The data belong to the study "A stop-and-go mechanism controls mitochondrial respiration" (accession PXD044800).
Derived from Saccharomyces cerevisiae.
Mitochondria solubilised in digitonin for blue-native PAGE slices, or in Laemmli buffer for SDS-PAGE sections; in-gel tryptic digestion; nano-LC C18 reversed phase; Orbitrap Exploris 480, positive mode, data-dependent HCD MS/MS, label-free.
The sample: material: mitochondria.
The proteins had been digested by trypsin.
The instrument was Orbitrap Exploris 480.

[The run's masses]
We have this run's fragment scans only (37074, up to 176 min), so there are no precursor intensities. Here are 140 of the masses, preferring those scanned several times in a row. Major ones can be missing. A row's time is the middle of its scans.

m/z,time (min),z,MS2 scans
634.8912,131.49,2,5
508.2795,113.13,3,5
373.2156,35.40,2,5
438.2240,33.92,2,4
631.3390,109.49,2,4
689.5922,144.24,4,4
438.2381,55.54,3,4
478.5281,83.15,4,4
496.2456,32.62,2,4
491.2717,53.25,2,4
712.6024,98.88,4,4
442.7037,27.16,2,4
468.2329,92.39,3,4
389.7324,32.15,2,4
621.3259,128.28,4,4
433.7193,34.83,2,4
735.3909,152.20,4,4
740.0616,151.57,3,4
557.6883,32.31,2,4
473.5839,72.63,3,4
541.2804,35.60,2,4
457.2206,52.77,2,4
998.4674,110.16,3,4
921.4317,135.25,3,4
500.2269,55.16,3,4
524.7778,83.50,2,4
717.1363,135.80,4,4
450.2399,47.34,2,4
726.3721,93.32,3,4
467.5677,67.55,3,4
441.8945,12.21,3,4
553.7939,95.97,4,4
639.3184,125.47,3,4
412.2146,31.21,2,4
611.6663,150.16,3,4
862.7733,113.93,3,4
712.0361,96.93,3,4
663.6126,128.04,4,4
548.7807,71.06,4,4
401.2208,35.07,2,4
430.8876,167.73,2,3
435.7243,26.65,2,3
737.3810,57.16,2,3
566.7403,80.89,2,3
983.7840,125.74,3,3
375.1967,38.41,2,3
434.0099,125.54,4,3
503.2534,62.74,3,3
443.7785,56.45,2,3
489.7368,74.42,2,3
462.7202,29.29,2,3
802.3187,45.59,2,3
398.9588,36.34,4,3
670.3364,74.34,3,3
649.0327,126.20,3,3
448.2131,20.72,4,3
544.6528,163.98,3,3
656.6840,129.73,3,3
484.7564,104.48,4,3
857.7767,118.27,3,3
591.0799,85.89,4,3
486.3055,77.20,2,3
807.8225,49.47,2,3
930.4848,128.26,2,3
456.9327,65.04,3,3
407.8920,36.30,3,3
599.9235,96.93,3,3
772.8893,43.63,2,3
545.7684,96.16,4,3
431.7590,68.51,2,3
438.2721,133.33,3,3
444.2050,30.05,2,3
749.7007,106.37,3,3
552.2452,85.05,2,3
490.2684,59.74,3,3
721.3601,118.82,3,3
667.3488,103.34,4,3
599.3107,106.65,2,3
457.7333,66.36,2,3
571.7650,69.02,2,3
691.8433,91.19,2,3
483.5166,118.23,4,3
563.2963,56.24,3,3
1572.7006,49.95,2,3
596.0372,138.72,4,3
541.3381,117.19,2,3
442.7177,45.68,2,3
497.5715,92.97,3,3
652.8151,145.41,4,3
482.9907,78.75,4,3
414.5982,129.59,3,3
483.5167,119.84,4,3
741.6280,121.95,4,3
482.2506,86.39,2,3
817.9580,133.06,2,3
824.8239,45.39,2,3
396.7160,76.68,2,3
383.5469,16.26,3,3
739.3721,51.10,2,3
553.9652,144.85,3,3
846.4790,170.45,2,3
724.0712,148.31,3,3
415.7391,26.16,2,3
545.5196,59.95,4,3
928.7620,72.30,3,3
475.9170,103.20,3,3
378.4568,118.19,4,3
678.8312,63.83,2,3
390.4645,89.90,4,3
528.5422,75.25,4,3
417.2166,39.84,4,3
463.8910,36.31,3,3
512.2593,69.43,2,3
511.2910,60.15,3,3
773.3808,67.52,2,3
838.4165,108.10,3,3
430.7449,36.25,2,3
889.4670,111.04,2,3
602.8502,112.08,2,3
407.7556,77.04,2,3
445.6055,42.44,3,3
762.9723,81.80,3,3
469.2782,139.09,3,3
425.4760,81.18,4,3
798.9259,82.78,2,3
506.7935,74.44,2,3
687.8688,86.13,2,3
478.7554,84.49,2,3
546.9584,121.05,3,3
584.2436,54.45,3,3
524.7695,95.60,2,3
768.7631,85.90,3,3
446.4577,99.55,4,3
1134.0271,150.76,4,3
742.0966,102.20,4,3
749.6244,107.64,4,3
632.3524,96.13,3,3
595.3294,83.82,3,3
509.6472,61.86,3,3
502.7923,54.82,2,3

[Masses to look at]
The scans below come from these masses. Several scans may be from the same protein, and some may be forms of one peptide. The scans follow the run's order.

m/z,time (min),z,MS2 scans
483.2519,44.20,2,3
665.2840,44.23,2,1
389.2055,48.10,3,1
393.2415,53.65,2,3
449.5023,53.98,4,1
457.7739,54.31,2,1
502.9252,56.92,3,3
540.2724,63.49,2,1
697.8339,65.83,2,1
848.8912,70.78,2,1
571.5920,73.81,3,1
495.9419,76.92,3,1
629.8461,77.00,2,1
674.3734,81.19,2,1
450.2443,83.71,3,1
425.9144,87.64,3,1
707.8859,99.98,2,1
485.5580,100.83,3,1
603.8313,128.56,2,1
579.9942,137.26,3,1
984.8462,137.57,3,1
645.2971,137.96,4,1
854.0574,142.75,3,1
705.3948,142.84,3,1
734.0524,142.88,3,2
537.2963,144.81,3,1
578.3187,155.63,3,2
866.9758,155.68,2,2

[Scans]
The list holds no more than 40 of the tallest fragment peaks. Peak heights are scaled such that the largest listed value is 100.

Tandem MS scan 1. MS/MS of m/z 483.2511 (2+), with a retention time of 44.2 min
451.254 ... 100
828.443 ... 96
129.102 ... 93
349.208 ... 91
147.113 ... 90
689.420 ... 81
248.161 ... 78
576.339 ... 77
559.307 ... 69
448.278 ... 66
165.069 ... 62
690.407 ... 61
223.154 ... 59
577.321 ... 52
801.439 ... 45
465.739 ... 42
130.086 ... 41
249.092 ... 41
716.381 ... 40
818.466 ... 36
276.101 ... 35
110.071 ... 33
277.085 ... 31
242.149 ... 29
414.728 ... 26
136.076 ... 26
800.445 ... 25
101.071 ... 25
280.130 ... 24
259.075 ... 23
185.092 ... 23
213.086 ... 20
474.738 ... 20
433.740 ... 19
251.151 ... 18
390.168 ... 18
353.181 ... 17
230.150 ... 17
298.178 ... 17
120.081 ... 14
Putative peptide: M(ox)QLQ(deam)VTTK 55%; else M(ox)Q(deam)LQVTTK 35%
Too few site-determining ions to place the modification firmly.
From: Mitochondrial 2-oxodicarboxylate carrier 1 (ODC1, Q03028)
Fragment assignments, assuming the first:
m/z 101.071: immonium Q
m/z 129.102: y1-H2O
m/z 130.086: y1-NH3
m/z 147.113: y1
m/z 230.150: y2-H2O
m/z 242.149: QL internal
m/z 248.161: y2
m/z 259.075: b2-NH3
m/z 276.101: b2
m/z 349.208: y3
m/z 448.278: y4
m/z 451.254: prec-CH4SO 2+
m/z 474.738: prec-NH3 2+
m/z 559.307: y5-H2O
m/z 577.321: y5
m/z 690.407: y6
m/z 800.445: y7-H2O
m/z 801.439: y7-NH3
m/z 818.466: y7

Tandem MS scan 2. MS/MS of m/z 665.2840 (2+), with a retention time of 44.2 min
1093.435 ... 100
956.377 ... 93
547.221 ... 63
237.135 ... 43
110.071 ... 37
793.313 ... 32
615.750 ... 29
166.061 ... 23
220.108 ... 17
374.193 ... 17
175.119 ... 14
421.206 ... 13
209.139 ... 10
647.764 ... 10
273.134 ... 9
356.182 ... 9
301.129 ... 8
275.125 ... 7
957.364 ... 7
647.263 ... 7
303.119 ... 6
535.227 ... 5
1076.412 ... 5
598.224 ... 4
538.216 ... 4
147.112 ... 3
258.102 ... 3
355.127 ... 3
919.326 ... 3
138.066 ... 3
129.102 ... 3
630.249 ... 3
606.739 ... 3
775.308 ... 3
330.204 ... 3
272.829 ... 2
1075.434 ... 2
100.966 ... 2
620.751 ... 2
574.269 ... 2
Putative peptide: VHHYEEC(cam)AER 99%
From: Cytochrome b-c1 complex subunit 6, mitochondrial (QCR6, P00127)
Fragment assignments:
m/z 110.071: immonium H
m/z 175.119: y1
m/z 209.139: a2
m/z 237.135: b2
m/z 273.134: HY-CO internal
m/z 275.125: HH internal
m/z 301.129: HY internal
m/z 356.182: b3-H2O
m/z 374.193: b3
m/z 535.227: y4
m/z 538.216: y8-H2O 2+
m/z 547.221: y8 2+
m/z 606.739: y9-H2O 2+
m/z 615.750: y9 2+
m/z 775.308: y6-H2O
m/z 793.313: y6
m/z 956.377: y7
m/z 1075.434: y8-H2O
m/z 1076.412: y8-NH3
m/z 1093.435: y8

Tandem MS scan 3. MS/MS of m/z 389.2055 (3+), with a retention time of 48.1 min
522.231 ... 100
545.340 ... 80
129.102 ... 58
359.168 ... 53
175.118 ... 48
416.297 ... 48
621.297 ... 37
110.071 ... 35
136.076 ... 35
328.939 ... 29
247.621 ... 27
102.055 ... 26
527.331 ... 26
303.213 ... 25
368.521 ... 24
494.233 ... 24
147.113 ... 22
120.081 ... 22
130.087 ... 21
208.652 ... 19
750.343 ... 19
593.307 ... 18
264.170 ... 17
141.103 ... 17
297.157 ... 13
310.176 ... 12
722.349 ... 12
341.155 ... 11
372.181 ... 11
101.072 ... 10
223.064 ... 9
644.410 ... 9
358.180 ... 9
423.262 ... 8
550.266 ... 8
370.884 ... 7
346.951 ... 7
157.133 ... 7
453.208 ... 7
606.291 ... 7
Putative peptide: K(cam)EGFSHLYK 30%; else (cam)-KEGFSHLYK 15%; else KEGFSH(cam)LYK 15%; else KE(cam)GFSHLYK 10%; else something else 30%
Too few site-determining ions to place the modification firmly.
From: Mitochondrial 2-oxodicarboxylate carrier 1 (ODC1, Q03028), if the peptide is right
Fragment assignments, assuming the first:
m/z 102.055: immonium E
m/z 110.071: immonium H
m/z 120.081: immonium F
m/z 129.102: y1-H2O
m/z 130.087: y1-NH3
m/z 136.076: immonium Y
m/z 147.113: y1
m/z 297.157: b2-H2O
m/z 310.176: y2
m/z 372.181: b3
m/z 423.262: y3
m/z 606.291: b5

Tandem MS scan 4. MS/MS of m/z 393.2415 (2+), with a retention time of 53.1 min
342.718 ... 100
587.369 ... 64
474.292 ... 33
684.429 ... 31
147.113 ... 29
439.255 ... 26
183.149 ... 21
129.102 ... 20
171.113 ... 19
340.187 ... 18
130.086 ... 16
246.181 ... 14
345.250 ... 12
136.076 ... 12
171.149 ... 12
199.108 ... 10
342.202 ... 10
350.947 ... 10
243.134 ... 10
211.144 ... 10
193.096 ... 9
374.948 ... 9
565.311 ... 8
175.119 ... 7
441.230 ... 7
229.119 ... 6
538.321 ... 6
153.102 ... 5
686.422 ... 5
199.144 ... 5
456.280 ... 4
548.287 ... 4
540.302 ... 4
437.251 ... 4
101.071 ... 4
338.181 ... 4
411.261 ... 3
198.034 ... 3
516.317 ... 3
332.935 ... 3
Putative peptide: TPIEVVK 99%
From: Mitochondrial 2-oxodicarboxylate carrier 1 (ODC1, Q03028)
Fragment assignments:
m/z 129.102: y1-H2O
m/z 130.086: y1-NH3
m/z 147.113: y1
m/z 171.113: a2
m/z 171.149: VV-CO internal
m/z 183.149: PI-CO internal
m/z 199.108: b2
m/z 199.144: VV internal
m/z 211.144: PI internal
m/z 229.119: EV internal
m/z 243.134: IE internal
m/z 246.181: y2
m/z 340.187: PIE internal
m/z 342.202: IEV internal
m/z 342.718: y6 2+
m/z 345.250: y3
m/z 439.255: PIEV internal
m/z 441.230: b4
m/z 456.280: y4-H2O
m/z 474.292: y4
m/z 538.321: PIEVV internal
m/z 540.302: b5
m/z 684.429: y6

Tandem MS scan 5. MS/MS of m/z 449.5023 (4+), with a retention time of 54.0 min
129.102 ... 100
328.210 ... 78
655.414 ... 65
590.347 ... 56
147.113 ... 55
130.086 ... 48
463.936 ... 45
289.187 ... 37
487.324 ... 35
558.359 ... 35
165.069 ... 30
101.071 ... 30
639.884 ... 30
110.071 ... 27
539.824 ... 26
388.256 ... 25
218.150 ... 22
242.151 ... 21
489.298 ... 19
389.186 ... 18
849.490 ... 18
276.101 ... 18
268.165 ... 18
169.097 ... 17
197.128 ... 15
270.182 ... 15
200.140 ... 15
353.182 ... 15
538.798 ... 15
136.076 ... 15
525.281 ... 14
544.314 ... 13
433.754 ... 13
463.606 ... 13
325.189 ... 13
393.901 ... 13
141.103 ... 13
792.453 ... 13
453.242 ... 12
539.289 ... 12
Putative peptide: M(ox)QLQVTTKGHPAVVAAK 99%
From: Mitochondrial 2-oxodicarboxylate carrier 1 (ODC1, Q03028)
Fragment assignments:
m/z 101.071: immonium Q
m/z 110.071: immonium H
m/z 129.102: y1-H2O
m/z 130.086: y1-NH3
m/z 141.103: PA-CO internal
m/z 147.113: y1
m/z 169.097: PA internal
m/z 200.140: y2-H2O
m/z 218.150: y2
m/z 242.151: QL internal
m/z 268.165: PAV internal
m/z 270.182: AVV internal
m/z 276.101: b2
m/z 289.187: y3
m/z 325.189: b3-CH4SO
m/z 328.210: y7 2+
m/z 388.256: y4
m/z 389.186: b3
m/z 393.901: y12 3+
m/z 487.324: y5
m/z 489.298: y10 2+
m/z 539.824: y11 2+
m/z 558.359: y6
m/z 590.347: y12 2+
m/z 639.884: y13 2+
m/z 655.414: y7
m/z 849.490: y9

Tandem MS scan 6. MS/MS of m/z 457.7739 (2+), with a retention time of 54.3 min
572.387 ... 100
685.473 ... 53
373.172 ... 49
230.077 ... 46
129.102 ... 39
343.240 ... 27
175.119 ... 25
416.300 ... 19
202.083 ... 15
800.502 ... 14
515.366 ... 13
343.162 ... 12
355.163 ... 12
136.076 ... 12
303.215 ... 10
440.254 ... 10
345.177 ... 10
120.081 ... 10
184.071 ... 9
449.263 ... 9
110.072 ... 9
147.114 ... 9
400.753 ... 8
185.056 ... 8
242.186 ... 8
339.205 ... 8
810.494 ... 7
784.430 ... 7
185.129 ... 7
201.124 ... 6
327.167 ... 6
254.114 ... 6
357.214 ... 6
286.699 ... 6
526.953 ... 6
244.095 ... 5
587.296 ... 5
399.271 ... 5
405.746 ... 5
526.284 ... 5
Putative peptide: NDLGVLKR 99%
From: Protein ISD11 (ISD11, Q6Q560)
Fragment assignments:
m/z 175.119: y1
m/z 202.083: a2
m/z 230.077: b2
m/z 242.186: LK internal
m/z 286.699: y5 2+
m/z 303.215: y2
m/z 343.162: b3
m/z 343.240: y6 2+
m/z 399.271: y3-NH3
m/z 400.753: y7 2+
m/z 416.300: y3
m/z 449.263: prec-NH3 2+
m/z 515.366: y4
m/z 572.387: y5
m/z 685.473: y6
m/z 800.502: y7

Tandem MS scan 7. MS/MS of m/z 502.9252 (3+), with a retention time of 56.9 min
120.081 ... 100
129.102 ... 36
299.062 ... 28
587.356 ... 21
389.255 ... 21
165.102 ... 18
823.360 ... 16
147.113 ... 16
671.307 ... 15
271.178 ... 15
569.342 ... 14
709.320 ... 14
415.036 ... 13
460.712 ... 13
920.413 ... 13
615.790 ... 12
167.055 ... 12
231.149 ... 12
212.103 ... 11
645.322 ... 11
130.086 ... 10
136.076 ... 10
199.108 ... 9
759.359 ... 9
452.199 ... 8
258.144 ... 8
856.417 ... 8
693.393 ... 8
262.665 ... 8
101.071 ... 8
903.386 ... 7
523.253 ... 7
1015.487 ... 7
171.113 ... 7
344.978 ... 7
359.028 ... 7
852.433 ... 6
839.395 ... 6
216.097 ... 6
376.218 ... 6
Putative peptide: KIFPTPNGEM(ox)TQK 99%
From: Mitochondrial 2-oxodicarboxylate carrier 1 (ODC1, Q03028)
Fragment assignments:
m/z 101.071: immonium Q
m/z 120.081: immonium F
m/z 129.102: y1-H2O
m/z 130.086: y1-NH3
m/z 147.113: y1
m/z 171.113: PT-CO internal
m/z 199.108: PT internal
m/z 212.103: PN internal
m/z 258.144: y2-NH3
m/z 376.218: y3
m/z 389.255: b3
m/z 452.199: y8-NH3 2+
m/z 460.712: y8 2+
m/z 523.253: y4
m/z 569.342: b5-H2O
m/z 587.356: b5
m/z 645.322: y6-CH4SO
m/z 709.320: y6
m/z 759.359: y7-CH4SO
m/z 823.360: y7
m/z 856.417: y8-CH4SO
m/z 903.386: y8-NH3
m/z 920.413: y8

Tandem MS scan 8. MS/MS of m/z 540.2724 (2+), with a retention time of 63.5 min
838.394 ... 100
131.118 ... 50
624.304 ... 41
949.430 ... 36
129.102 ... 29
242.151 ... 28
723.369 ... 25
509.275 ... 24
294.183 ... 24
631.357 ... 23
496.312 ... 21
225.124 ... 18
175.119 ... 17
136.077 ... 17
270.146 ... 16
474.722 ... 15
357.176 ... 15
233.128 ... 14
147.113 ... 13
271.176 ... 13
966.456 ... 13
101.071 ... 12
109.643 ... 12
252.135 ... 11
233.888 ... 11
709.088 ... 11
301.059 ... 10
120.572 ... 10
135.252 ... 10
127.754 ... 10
Putative peptide: LQDVN(deam)SQFK 95%; else LQDVNSQ(deam)FK 5%
Too few site-determining ions to place the modification firmly.
From: Mitochondrial 2-oxodicarboxylate carrier 1 (ODC1, Q03028)
Fragment assignments, assuming the first:
m/z 101.071: immonium Q
m/z 129.102: y1-H2O
m/z 147.113: y1
m/z 225.124: b2-NH3
m/z 242.151: b2
m/z 294.183: y2
m/z 357.176: b3
m/z 474.722: y8-H2O 2+
m/z 509.275: y4
m/z 624.304: y5
m/z 723.369: y6
m/z 838.394: y7
m/z 949.430: y8-NH3
m/z 966.456: y8

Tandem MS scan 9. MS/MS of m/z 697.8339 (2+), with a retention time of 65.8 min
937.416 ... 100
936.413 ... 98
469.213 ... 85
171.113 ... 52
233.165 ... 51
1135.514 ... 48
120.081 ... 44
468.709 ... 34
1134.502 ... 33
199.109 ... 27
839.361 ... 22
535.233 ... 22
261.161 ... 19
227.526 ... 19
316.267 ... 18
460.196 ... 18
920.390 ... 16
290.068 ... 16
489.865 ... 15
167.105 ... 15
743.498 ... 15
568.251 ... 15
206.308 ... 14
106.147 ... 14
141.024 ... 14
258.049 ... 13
Putative peptide: IFPTPNGEM(diox)TQK 35%; else something else 65%
From: Mitochondrial 2-oxodicarboxylate carrier 1 (ODC1, Q03028), if the peptide is right
Fragment assignments:
m/z 120.081: immonium F
m/z 233.165: a2
m/z 261.161: b2
m/z 460.196: y8-NH3 2+
m/z 468.709: y8 2+
m/z 839.361: y7
m/z 936.413: y8
m/z 937.416: y8 iso1

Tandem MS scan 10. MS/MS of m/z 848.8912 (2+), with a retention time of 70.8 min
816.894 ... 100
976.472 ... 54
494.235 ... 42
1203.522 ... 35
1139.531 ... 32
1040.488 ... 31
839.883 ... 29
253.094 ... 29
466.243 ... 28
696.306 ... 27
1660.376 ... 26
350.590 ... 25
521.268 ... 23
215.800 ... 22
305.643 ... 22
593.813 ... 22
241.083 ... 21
Putative peptide: AAVDHYTGVM(ox)DC(cam)LTK 60%; else something else 40%
From: Mitochondrial 2-oxodicarboxylate carrier 1 (ODC1, Q03028), if the peptide is right
Fragment assignments:
m/z 466.243: a5
m/z 494.235: b5
m/z 521.268: y4
m/z 839.883: prec-H2O 2+
m/z 976.472: y9-CH4SO
m/z 1040.488: y9
m/z 1203.522: y10

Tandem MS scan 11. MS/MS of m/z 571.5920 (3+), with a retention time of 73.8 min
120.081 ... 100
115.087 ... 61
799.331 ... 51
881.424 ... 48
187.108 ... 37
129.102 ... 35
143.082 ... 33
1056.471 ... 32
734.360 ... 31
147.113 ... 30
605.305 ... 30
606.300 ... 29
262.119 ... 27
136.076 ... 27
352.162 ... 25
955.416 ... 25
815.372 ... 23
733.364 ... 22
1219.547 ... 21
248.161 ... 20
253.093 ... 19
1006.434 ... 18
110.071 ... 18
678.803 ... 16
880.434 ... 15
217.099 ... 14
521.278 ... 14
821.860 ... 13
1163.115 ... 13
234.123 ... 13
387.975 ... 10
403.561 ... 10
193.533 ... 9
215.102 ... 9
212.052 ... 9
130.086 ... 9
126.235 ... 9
Putative peptide: AAVDHYTGVM(diox)DC(cam)LTK 85%; else something else 15%
From: Mitochondrial 2-oxodicarboxylate carrier 1 (ODC1, Q03028)
Fragment assignments:
m/z 110.071: immonium H
m/z 115.087: a2
m/z 129.102: y1-H2O
m/z 130.086: y1-NH3
m/z 136.076: immonium Y
m/z 143.082: b2
m/z 147.113: y1
m/z 187.108: VD-CO internal
m/z 215.102: VD internal
m/z 248.161: y2
m/z 253.093: DH internal
m/z 352.162: VDH internal
m/z 521.278: y4
m/z 678.803: y11 2+
m/z 799.331: y6
m/z 815.372: b8
m/z 955.416: y8
m/z 1056.471: y9
m/z 1219.547: y10

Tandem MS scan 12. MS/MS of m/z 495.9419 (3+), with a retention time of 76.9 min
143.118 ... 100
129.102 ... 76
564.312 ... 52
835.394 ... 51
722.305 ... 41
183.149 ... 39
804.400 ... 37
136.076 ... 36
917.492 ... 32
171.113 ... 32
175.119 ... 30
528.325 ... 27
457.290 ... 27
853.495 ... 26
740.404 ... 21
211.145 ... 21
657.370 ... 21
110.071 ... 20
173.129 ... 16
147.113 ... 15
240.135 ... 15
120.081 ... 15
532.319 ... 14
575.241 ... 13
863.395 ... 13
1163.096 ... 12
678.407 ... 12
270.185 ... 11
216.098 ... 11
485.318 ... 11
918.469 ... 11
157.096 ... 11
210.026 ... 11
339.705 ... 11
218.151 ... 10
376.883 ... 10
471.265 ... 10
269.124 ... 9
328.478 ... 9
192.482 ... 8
Putative peptide: GITSPILM(ox)EAPK(cam)R 75%; else something else 25%
From: Mitochondrial 2-oxodicarboxylate carrier 1 (ODC1, Q03028), if the peptide is right
Fragment assignments:
m/z 143.118: a2
m/z 171.113: b2
m/z 175.119: y1
m/z 457.290: y3
m/z 471.265: PILM(ox) internal
m/z 528.325: y4
m/z 532.319: y9-CH4SO 2+
m/z 564.312: y9 2+
m/z 657.370: y5
m/z 740.404: y6-CH4SO
m/z 804.400: y6
m/z 853.495: y7-CH4SO
m/z 917.492: y7

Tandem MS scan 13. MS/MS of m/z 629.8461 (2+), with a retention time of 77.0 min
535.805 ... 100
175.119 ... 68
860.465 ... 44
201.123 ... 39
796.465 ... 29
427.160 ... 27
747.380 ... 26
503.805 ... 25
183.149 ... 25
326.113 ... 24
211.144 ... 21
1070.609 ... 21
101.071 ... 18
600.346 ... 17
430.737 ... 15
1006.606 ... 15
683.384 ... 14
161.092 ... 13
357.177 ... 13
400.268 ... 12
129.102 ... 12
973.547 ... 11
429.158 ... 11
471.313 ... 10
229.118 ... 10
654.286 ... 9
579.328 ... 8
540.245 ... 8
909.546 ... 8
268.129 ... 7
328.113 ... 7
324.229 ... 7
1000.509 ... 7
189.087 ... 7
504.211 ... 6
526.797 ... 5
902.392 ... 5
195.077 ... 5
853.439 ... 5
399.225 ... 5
Putative peptide: TSPILM(ox)EAPKR 99%
From: Mitochondrial 2-oxodicarboxylate carrier 1 (ODC1, Q03028)
Fragment assignments:
m/z 161.092: a2
m/z 175.119: y1
m/z 183.149: PI-CO internal
m/z 189.087: b2
m/z 211.144: PI internal
m/z 268.129: b3-H2O
m/z 324.229: PIL internal
m/z 399.225: b4
m/z 400.268: y3
m/z 430.737: y7 2+
m/z 503.805: y9-CH4SO 2+
m/z 526.797: y9-H2O 2+
m/z 535.805: y9 2+
m/z 579.328: y10 2+
m/z 600.346: y5
m/z 683.384: y6-CH4SO
m/z 747.380: y6
m/z 796.465: y7-CH4SO
m/z 860.465: y7
m/z 909.546: y8-CH4SO
m/z 973.547: y8
m/z 1006.606: y9-CH4SO
m/z 1070.609: y9

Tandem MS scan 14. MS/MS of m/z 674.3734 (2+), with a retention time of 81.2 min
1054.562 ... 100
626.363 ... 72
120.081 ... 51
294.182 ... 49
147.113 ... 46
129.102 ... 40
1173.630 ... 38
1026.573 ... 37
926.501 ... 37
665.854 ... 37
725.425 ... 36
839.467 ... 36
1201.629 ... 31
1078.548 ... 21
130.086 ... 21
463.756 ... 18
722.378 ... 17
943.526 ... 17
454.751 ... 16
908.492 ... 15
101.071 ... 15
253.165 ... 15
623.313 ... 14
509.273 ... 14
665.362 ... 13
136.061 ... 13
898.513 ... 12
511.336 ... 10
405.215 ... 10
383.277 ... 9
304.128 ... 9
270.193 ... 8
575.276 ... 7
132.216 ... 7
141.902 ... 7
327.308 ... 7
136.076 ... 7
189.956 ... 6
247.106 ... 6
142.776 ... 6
Compared with scan 8, this peptide measures about 268.20 Da heavier. The peaks in common include scan 8's y1, y2 and y4.
Putative peptide: IRLQDVNSQFK 99%
From: Mitochondrial 2-oxodicarboxylate carrier 1 (ODC1, Q03028)
Fragment assignments:
m/z 101.071: immonium Q
m/z 120.081: immonium F
m/z 129.102: y1-H2O
m/z 130.086: y1-NH3
m/z 147.113: y1
m/z 253.165: b2-NH3
m/z 270.193: b2
m/z 294.182: y2
m/z 383.277: b3
m/z 405.215: y3-NH3
m/z 454.751: b8-H2O 2+
m/z 463.756: b8 2+
m/z 509.273: y4
m/z 511.336: b4
m/z 623.313: y5
m/z 626.363: b5
m/z 665.362: prec-H2O 2+
m/z 665.854: prec-NH3 2+
m/z 722.378: y6
m/z 725.425: b6
m/z 839.467: b7
m/z 898.513: a8
m/z 908.492: b8-H2O
m/z 926.501: b8
m/z 1026.573: a9
m/z 1054.562: b9
m/z 1078.548: y9
m/z 1173.630: a10
m/z 1201.629: b10

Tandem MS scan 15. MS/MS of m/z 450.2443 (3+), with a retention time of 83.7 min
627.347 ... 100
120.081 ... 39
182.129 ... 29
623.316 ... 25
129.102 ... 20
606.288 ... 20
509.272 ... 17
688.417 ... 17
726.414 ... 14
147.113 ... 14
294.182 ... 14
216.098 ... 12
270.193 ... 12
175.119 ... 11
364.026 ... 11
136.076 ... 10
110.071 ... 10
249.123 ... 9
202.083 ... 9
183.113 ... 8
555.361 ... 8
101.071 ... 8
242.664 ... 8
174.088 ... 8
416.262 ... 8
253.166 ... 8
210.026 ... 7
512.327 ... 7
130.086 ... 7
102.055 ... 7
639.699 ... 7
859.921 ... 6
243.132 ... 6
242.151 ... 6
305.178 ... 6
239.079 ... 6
Compared with scan 14, the neutral mass is about 0.98 Da heavier. Recurring here: scan 14's b2, y1, y2, y4 and y5. Moved by the same mass: scan 14's b5 to 627.347, b6 to 726.414.
Putative peptide: IRLQ(deam)DVNSQFK 98%
From: Mitochondrial 2-oxodicarboxylate carrier 1 (ODC1, Q03028)
Fragment assignments:
m/z 101.071: immonium Q
m/z 120.081: immonium F
m/z 129.102: y1-H2O
m/z 130.086: y1-NH3
m/z 147.113: y1
m/z 174.088: NS-CO internal
m/z 202.083: NS internal
m/z 216.098: SQ internal
m/z 253.166: b2-NH3
m/z 270.193: b2
m/z 294.182: y2
m/z 509.272: y4
m/z 606.288: y5-NH3
m/z 623.316: y5
m/z 627.347: b5
m/z 726.414: b6

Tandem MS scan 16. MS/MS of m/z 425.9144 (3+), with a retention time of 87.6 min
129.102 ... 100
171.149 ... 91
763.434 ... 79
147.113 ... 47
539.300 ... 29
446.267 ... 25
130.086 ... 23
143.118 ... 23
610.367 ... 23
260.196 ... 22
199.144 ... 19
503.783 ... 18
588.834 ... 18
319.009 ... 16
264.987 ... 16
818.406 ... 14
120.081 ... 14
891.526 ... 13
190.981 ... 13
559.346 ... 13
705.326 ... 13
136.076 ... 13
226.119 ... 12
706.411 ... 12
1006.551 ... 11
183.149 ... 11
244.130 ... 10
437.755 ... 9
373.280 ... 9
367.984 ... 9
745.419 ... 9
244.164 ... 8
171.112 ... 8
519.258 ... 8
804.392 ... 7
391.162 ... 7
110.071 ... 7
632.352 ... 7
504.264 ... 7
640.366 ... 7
Putative peptide: VVADKGFGEILK 99%
From: Large ribosomal subunit protein uL13m (MRPL23, Q12487)
Fragment assignments:
m/z 120.081: immonium F
m/z 129.102: y1-H2O
m/z 130.086: y1-NH3
m/z 143.118: VA-CO internal
m/z 147.113: y1
m/z 171.112: VA internal
m/z 171.149: a2
m/z 199.144: b2
m/z 244.130: DK internal
m/z 260.196: y2
m/z 373.280: y3
m/z 391.162: GFGE internal
m/z 437.755: y8-NH3 2+
m/z 446.267: y8 2+
m/z 503.783: y9 2+
m/z 539.300: y10 2+
m/z 559.346: y5
m/z 588.834: y11 2+
m/z 706.411: y6
m/z 745.419: y7-H2O
m/z 763.434: y7
m/z 891.526: y8
m/z 1006.551: y9

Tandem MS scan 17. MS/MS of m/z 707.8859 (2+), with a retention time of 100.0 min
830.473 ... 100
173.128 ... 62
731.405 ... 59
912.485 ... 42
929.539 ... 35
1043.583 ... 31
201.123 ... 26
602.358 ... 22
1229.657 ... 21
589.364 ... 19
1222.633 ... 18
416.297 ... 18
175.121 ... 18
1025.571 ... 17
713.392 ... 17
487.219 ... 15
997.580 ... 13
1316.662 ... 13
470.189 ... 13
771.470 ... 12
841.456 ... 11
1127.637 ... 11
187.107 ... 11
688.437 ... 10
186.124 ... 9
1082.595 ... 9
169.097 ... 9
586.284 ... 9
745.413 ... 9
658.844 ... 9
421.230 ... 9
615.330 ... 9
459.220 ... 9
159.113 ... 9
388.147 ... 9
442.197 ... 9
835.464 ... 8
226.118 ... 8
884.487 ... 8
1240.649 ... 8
Putative peptide: TRNDLIAGAIGGTVG 99%
From: Mitochondrial 2-oxodicarboxylate carrier 1 (ODC1, Q03028) (or a close relative)
Fragment assignments:
m/z 421.230: b8 2+
m/z 487.219: b4
m/z 713.392: b6
m/z 841.456: b8
m/z 884.487: a9
m/z 912.485: b9
m/z 997.580: a10
m/z 1025.571: b10
m/z 1043.583: y12
m/z 1082.595: b11
m/z 1222.633: b13-H2O
m/z 1240.649: b13

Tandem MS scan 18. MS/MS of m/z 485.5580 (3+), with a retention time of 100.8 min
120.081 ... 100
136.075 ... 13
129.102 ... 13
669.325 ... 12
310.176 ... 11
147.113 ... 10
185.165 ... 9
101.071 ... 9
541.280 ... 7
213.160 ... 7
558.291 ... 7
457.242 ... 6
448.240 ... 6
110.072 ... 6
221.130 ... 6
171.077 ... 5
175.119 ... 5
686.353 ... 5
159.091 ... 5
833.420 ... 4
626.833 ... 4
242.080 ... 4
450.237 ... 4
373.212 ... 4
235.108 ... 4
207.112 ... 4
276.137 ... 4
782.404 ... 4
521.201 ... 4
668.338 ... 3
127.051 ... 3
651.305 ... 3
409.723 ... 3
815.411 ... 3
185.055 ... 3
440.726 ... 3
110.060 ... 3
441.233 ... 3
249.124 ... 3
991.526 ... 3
Putative peptide: FSGNDTFQTFYK 99%
From: Mitochondrial 2-oxodicarboxylate carrier 1 (ODC1, Q03028)
Fragment assignments:
m/z 101.071: immonium Q
m/z 120.081: immonium F
m/z 129.102: y1-H2O
m/z 136.075: immonium Y
m/z 147.113: y1
m/z 207.112: a2
m/z 221.130: TF-CO internal
m/z 235.108: b2
m/z 249.124: TF internal
m/z 276.137: FQ internal
m/z 310.176: y2
m/z 457.242: y3
m/z 521.201: b5
m/z 558.291: y4
m/z 668.338: y5-H2O
m/z 669.325: y5-NH3
m/z 686.353: y5
m/z 815.411: y6-H2O
m/z 833.420: y6

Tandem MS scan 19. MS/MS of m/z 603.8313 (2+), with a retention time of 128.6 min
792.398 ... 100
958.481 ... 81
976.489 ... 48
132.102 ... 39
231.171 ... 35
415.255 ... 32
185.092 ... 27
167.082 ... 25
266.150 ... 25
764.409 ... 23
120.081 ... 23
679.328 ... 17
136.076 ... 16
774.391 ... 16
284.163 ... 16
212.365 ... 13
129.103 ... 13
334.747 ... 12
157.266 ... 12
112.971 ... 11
Putative peptide: KYNWSLPSVL 85%; else something else 15%
From: Mitochondrial 2-oxodicarboxylate carrier 1 (ODC1, Q03028)
Fragment assignments:
m/z 132.102: y1
m/z 136.076: immonium Y
m/z 167.082: PS-H2O internal
m/z 185.092: PS internal
m/z 231.171: y2
m/z 266.150: PSV-H2O internal
m/z 284.163: PSV internal
m/z 415.255: y4
m/z 679.328: b5
m/z 764.409: a6
m/z 774.391: b6-H2O
m/z 792.398: b6
m/z 958.481: b8-H2O
m/z 976.489: b8

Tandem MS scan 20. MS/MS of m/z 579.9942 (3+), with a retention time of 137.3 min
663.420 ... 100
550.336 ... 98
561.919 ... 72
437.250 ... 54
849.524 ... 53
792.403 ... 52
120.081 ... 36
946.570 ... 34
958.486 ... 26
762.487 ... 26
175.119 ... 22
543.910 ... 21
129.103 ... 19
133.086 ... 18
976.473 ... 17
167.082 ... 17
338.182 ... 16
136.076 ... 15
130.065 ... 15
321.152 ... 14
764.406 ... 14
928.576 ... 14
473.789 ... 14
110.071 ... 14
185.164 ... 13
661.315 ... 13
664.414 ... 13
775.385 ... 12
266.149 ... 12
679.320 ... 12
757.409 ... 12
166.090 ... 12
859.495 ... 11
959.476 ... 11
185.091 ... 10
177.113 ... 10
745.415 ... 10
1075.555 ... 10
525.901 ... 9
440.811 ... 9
Against scan 19, this peptide measures about 531.31 Da heavier. Shared peaks include scan 19's b5 and b6. Shifted by that mass: that scan's y1 to 663.420 (y5 here), y2 to 762.487 (y6 here), y4 to 946.570 (y8 here).
Putative peptide: KYNWSLPSVLLVYR 99%
From: Mitochondrial 2-oxodicarboxylate carrier 1 (ODC1, Q03028)
Fragment assignments:
m/z 136.076: immonium Y
m/z 167.082: PS-H2O internal
m/z 175.119: y1
m/z 185.091: PS internal
m/z 321.152: y2-NH3
m/z 338.182: y2
m/z 437.250: y3
m/z 473.789: y8 2+
m/z 550.336: y4
m/z 661.315: b5-H2O
m/z 663.420: y5
m/z 679.320: b5
m/z 762.487: y6
m/z 764.406: a6
m/z 792.403: b6
m/z 849.524: y7
m/z 946.570: y8
m/z 958.486: b8-H2O
m/z 1075.555: b9

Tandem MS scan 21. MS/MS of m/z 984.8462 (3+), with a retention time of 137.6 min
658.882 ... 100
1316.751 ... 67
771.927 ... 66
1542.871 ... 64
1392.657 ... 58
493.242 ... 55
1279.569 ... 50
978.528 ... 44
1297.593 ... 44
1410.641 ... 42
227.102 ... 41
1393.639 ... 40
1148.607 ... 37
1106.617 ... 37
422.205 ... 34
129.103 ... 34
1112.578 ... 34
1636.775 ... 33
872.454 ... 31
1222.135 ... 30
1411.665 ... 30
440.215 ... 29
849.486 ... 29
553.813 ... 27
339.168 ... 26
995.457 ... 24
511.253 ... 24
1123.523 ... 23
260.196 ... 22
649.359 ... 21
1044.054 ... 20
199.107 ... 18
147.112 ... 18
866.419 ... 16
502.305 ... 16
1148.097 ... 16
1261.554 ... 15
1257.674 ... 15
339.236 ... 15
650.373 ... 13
Putative peptide: (pyro)-QNITAFAHEQSSIPEPLKESIFNQLK 99%
From: Large ribosomal subunit protein uL13m (MRPL23, Q12487)
Fragment assignments:
m/z 129.103: y1-H2O
m/z 147.112: y1
m/z 199.107: PE-CO internal
m/z 227.102: PE internal
m/z 260.196: y2
m/z 339.168: b3
m/z 422.205: b4-H2O
m/z 440.215: b4
m/z 493.242: b5-H2O
m/z 502.305: y4
m/z 511.253: b5
m/z 553.813: y9 2+
m/z 649.359: y5
m/z 650.373: y11-NH3 2+
m/z 658.882: y11 2+
m/z 771.927: y13 2+
m/z 849.486: y7
m/z 866.419: b8
m/z 978.528: y8
m/z 995.457: b9
m/z 1044.054: y18 2+
m/z 1106.617: y9
m/z 1112.578: y19 2+
m/z 1123.523: b10
m/z 1148.097: y20 2+
m/z 1148.607: y20 2+ iso1
m/z 1279.569: b12-H2O
m/z 1297.593: b12
m/z 1316.751: y11
m/z 1392.657: b13-H2O
m/z 1393.639: b13-NH3
m/z 1410.641: b13
m/z 1542.871: y13
m/z 1636.775: b15

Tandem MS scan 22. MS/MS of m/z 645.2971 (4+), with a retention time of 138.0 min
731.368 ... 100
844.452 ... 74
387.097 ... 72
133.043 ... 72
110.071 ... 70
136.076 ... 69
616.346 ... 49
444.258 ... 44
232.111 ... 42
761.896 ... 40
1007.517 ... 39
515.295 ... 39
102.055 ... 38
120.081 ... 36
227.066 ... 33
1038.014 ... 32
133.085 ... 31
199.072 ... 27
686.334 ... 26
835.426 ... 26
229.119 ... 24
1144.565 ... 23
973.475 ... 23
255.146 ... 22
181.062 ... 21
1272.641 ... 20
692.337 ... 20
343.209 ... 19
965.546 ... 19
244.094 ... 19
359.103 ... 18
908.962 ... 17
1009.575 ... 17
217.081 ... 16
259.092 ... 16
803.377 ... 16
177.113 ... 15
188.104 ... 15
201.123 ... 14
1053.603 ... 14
Putative peptide: EDC(cam)VEEFFHLQHYLDTATAPR 99%
From: Cytochrome b-c1 complex subunit 6, mitochondrial (QCR6, P00127)
Fragment assignments:
m/z 102.055: a1
m/z 110.071: immonium H
m/z 120.081: immonium F
m/z 133.043: immonium C(cam)
m/z 136.076: immonium Y
m/z 201.123: VE-CO internal
m/z 217.081: a2
m/z 227.066: b2-H2O
m/z 229.119: VE internal
m/z 255.146: y2-NH3
m/z 259.092: EE internal
m/z 343.209: y3
m/z 387.097: b3-H2O
m/z 444.258: y4
m/z 515.295: y5
m/z 616.346: y6
m/z 692.337: y17 3+
m/z 731.368: y7
m/z 761.896: y13 2+
m/z 835.426: y14 2+
m/z 844.452: y8
m/z 908.962: y15 2+
m/z 973.475: y16 2+
m/z 1007.517: y9
m/z 1038.014: y17 2+
m/z 1144.565: y10
m/z 1272.641: y11

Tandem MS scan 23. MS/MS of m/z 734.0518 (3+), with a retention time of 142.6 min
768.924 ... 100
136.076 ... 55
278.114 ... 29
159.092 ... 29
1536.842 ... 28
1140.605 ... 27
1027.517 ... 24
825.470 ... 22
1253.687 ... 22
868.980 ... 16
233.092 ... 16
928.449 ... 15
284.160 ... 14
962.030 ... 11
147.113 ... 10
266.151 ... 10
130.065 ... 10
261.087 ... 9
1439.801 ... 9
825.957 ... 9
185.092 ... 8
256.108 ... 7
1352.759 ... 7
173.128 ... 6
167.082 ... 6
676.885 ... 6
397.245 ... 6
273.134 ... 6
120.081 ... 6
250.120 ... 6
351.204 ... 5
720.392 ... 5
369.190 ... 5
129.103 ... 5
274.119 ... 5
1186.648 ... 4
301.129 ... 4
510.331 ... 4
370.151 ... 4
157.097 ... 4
Putative peptide: YNWSLPSVLLVYREEGFK 99%
From: Mitochondrial 2-oxodicarboxylate carrier 1 (ODC1, Q03028)
Fragment assignments:
m/z 120.081: immonium F
m/z 129.103: y1-H2O
m/z 136.076: immonium Y
m/z 147.113: y1
m/z 157.097: PS-CO internal
m/z 159.092: immonium W
m/z 167.082: PS-H2O internal
m/z 185.092: PS internal
m/z 250.120: a2
m/z 256.108: WS-H2O internal
m/z 261.087: b2-NH3
m/z 266.151: PSV-H2O internal
m/z 273.134: NW-CO internal
m/z 274.119: WS internal
m/z 278.114: b2
m/z 284.160: PSV internal
m/z 301.129: NW internal
m/z 351.204: y3
m/z 397.245: LPSV internal
m/z 510.331: PSVLL internal
m/z 676.885: y11 2+
m/z 720.392: y12 2+
m/z 768.924: y13 2+
m/z 825.470: y14 2+
m/z 868.980: y15 2+
m/z 928.449: y7
m/z 962.030: y16 2+
m/z 1027.517: y8
m/z 1140.605: y9
m/z 1253.687: y10
m/z 1352.759: y11
m/z 1439.801: y12
m/z 1536.842: y13

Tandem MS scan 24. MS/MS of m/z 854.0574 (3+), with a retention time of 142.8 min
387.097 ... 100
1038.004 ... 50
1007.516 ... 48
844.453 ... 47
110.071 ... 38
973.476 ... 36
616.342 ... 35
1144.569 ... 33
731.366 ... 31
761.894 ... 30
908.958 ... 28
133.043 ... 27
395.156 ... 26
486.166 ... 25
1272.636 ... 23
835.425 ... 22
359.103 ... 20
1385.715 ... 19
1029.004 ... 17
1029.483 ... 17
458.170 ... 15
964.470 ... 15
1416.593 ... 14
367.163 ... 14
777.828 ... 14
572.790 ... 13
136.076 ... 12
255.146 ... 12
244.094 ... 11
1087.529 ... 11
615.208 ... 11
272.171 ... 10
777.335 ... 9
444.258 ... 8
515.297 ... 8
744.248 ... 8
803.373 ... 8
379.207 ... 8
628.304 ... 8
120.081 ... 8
Against scan 22, the neutral mass is about 18.01 Da lighter. Recurring here: that scan's y9, y10, y11, y13 2+, y14 2+, y15 2+, y16 2+ and y17 2+.
Putative peptide: (pyro)-EDC(cam)VEEFFHLQHYLDTATAPR 75%; else something else 25%
From: Cytochrome b-c1 complex subunit 6, mitochondrial (QCR6, P00127), if the peptide is right
Fragment assignments:
m/z 110.071: immonium H
m/z 120.081: immonium F
m/z 133.043: immonium C(cam)
m/z 136.076: immonium Y
m/z 255.146: y2-NH3
m/z 272.171: y2
m/z 359.103: a3
m/z 379.207: HLQ internal
m/z 387.097: b3
m/z 444.258: y4
m/z 458.170: a4
m/z 486.166: b4
m/z 515.297: y5
m/z 572.790: y10 2+
m/z 615.208: b5
m/z 616.342: y6
m/z 628.304: y11-NH3 2+
m/z 731.366: y7
m/z 744.248: b6
m/z 761.894: y13 2+
m/z 777.335: b12 2+
m/z 835.425: y14 2+
m/z 844.453: y8
m/z 908.958: y15 2+
m/z 964.470: y16-H2O 2+
m/z 973.476: y16 2+
m/z 1007.516: y9
m/z 1029.004: y17-H2O 2+
m/z 1029.483: y17-NH3 2+
m/z 1038.004: y17 2+
m/z 1087.529: y18 2+
m/z 1144.569: y10
m/z 1272.636: y11
m/z 1385.715: y12
m/z 1416.593: b11

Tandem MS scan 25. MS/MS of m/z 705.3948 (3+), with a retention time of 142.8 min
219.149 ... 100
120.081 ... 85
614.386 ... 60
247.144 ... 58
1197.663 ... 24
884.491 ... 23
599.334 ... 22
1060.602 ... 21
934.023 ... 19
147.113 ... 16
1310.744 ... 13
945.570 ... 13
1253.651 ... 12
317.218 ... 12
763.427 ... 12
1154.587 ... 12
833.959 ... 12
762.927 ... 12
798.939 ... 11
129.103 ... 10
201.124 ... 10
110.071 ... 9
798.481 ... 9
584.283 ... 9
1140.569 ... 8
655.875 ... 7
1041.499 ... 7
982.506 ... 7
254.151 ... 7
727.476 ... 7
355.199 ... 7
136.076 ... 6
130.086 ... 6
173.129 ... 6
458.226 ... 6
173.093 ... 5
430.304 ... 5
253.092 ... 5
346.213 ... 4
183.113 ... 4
Putative peptide: unknown

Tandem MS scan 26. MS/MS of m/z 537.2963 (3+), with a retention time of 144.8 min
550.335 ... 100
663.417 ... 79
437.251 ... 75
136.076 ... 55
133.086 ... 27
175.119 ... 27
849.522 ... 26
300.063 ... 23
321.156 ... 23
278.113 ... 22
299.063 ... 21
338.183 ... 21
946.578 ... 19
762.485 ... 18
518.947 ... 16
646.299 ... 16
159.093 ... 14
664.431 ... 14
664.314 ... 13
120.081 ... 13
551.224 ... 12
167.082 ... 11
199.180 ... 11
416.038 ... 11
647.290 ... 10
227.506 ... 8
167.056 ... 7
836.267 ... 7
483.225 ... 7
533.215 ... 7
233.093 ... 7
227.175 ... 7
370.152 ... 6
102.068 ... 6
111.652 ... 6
Compared with scan 20, this peptide measures about 128.09 Da lighter. Recurring here: that scan's y1, y2, y3, y4, y5, y6, y7 and y8. Shifted by that mass: that scan's b5 to 551.224 (b4 here), b6 to 664.314 (b5 here).
Putative peptide: YNWSLPSVLLVYR 99%
From: Mitochondrial 2-oxodicarboxylate carrier 1 (ODC1, Q03028)
Fragment assignments:
m/z 136.076: immonium Y
m/z 159.093: immonium W
m/z 175.119: y1
m/z 199.180: LL-CO internal
m/z 227.175: LL internal
m/z 278.113: b2
m/z 321.156: y2-NH3
m/z 338.183: y2
m/z 437.251: y3
m/z 533.215: b4-H2O
m/z 550.335: y4
m/z 551.224: b4
m/z 646.299: b5-H2O
m/z 647.290: b5-NH3
m/z 663.417: y5
m/z 664.314: b5
m/z 762.485: y6
m/z 849.522: y7
m/z 946.578: y8

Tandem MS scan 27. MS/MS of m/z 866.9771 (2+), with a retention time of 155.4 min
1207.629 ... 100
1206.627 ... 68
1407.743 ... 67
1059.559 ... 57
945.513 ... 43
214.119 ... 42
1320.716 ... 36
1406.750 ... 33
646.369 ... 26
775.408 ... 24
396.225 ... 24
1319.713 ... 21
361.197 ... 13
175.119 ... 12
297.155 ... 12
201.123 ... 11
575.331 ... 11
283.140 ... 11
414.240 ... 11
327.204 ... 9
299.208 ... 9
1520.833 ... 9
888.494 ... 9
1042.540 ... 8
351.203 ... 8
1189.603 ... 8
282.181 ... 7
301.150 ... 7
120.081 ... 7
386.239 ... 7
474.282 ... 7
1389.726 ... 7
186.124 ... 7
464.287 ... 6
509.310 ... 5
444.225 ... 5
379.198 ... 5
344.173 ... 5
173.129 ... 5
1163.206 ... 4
Putative peptide: GGVLSLFNGLEATIWR 90%
From: Mitochondrial 2-oxodicarboxylate carrier 1 (ODC1, Q03028)
Fragment assignments:
m/z 120.081: immonium F
m/z 173.129: LS-CO internal
m/z 175.119: y1
m/z 186.124: a3
m/z 201.123: LS internal
m/z 214.119: b3
m/z 299.208: a4
m/z 327.204: b4
m/z 344.173: y2-NH3
m/z 361.197: y2
m/z 386.239: a5
m/z 396.225: b5-H2O
m/z 414.240: b5
m/z 474.282: y3
m/z 509.310: b6-H2O
m/z 575.331: y4
m/z 646.369: y5
m/z 775.408: y6
m/z 888.494: y7
m/z 945.513: y8
m/z 1042.540: y9-NH3
m/z 1059.559: y9
m/z 1189.603: y10-NH3
m/z 1206.627: y10
m/z 1207.629: y10 iso1
m/z 1319.713: y11
m/z 1389.726: y12-NH3
m/z 1406.750: y12

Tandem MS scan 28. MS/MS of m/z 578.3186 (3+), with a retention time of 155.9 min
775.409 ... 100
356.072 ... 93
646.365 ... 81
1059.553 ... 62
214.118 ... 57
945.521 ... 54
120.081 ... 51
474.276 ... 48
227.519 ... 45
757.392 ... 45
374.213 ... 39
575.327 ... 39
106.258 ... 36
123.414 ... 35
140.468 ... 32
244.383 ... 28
Same neutral mass as scan 27, in a different charge state. Recurring here: that scan's b3, y3, y4, y5, y6, y8 and y9.
Putative peptide: GGVLSLFNGLEATIWR 90%
From: Mitochondrial 2-oxodicarboxylate carrier 1 (ODC1, Q03028)
Fragment assignments:
m/z 120.081: immonium F
m/z 214.118: b3
m/z 474.276: y3
m/z 575.327: y4
m/z 646.365: y5
m/z 757.392: y6-H2O
m/z 775.409: y6
m/z 945.521: y8
m/z 1059.553: y9

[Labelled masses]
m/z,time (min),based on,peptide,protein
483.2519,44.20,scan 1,M(ox)QLQ(deam)VTTK (site uncertain),ODC1
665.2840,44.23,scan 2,VHHYEEC(cam)AER,QCR6
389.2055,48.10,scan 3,K(cam)EGFSHLYK (only a guess),"ODC1, if the peptide is right"
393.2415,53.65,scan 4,TPIEVVK,ODC1
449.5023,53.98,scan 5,M(ox)QLQVTTKGHPAVVAAK,ODC1
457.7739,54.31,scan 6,NDLGVLKR,ISD11
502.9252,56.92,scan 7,KIFPTPNGEM(ox)TQK,ODC1
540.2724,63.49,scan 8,LQDVN(deam)SQFK (site uncertain),ODC1
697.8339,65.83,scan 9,IFPTPNGEM(diox)TQK (only a guess),"ODC1, if the peptide is right"
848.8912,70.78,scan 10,AAVDHYTGVM(ox)DC(cam)LTK (uncertain),"ODC1, if the peptide is right"
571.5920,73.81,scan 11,AAVDHYTGVM(diox)DC(cam)LTK,ODC1
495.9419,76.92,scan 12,GITSPILM(ox)EAPK(cam)R (uncertain),"ODC1, if the peptide is right"
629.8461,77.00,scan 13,TSPILM(ox)EAPKR,ODC1
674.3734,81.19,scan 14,IRLQDVNSQFK,ODC1
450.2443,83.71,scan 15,IRLQ(deam)DVNSQFK,ODC1
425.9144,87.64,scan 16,VVADKGFGEILK,MRPL23
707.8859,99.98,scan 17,TRNDLIAGAIGGTVG,ODC1 (or a close relative)
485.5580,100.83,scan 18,FSGNDTFQTFYK,ODC1
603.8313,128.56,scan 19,KYNWSLPSVL,ODC1
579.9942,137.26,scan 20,KYNWSLPSVLLVYR,ODC1
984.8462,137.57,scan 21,(pyro)-QNITAFAHEQSSIPEPLKESIFNQLK,MRPL23
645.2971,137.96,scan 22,EDC(cam)VEEFFHLQHYLDTATAPR,QCR6
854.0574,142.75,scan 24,(pyro)-EDC(cam)VEEFFHLQHYLDTATAPR (uncertain),"QCR6, if the peptide is right"
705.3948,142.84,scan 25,unassigned,-
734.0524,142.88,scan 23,YNWSLPSVLLVYREEGFK,ODC1
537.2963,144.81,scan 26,YNWSLPSVLLVYR,ODC1
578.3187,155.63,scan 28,GGVLSLFNGLEATIWR,ODC1
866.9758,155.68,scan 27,GGVLSLFNGLEATIWR,ODC1

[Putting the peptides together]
- Scans 1, 4, 5, 7, 8, 11, 13, 14, 15, 17, 18, 19, 20, 23, 26, 27 and 28: 15 peptides of Mitochondrial 2-oxodicarboxylate carrier 1 (ODC1, Q03028). These scans cover residues 39-70, 85-95, 99-123, 148-165, 171-186, 215-229 and 252-270 of its 310 residues. 1 of the peptides could also come from a close relative. Scans 3, 9, 10 and 12 may belong here too.
- Scans 2 and 22: 2 peptides of Cytochrome b-c1 complex subunit 6, mitochondrial (QCR6, P00127). These scans cover residues 95-104 and 121-141 of its 147 residues. Scan 24 may belong here too.
- Scans 16 and 21: 2 peptides of Large ribosomal subunit protein uL13m (MRPL23, Q12487). These scans cover residues 95-106 and 138-163 of its 163 residues.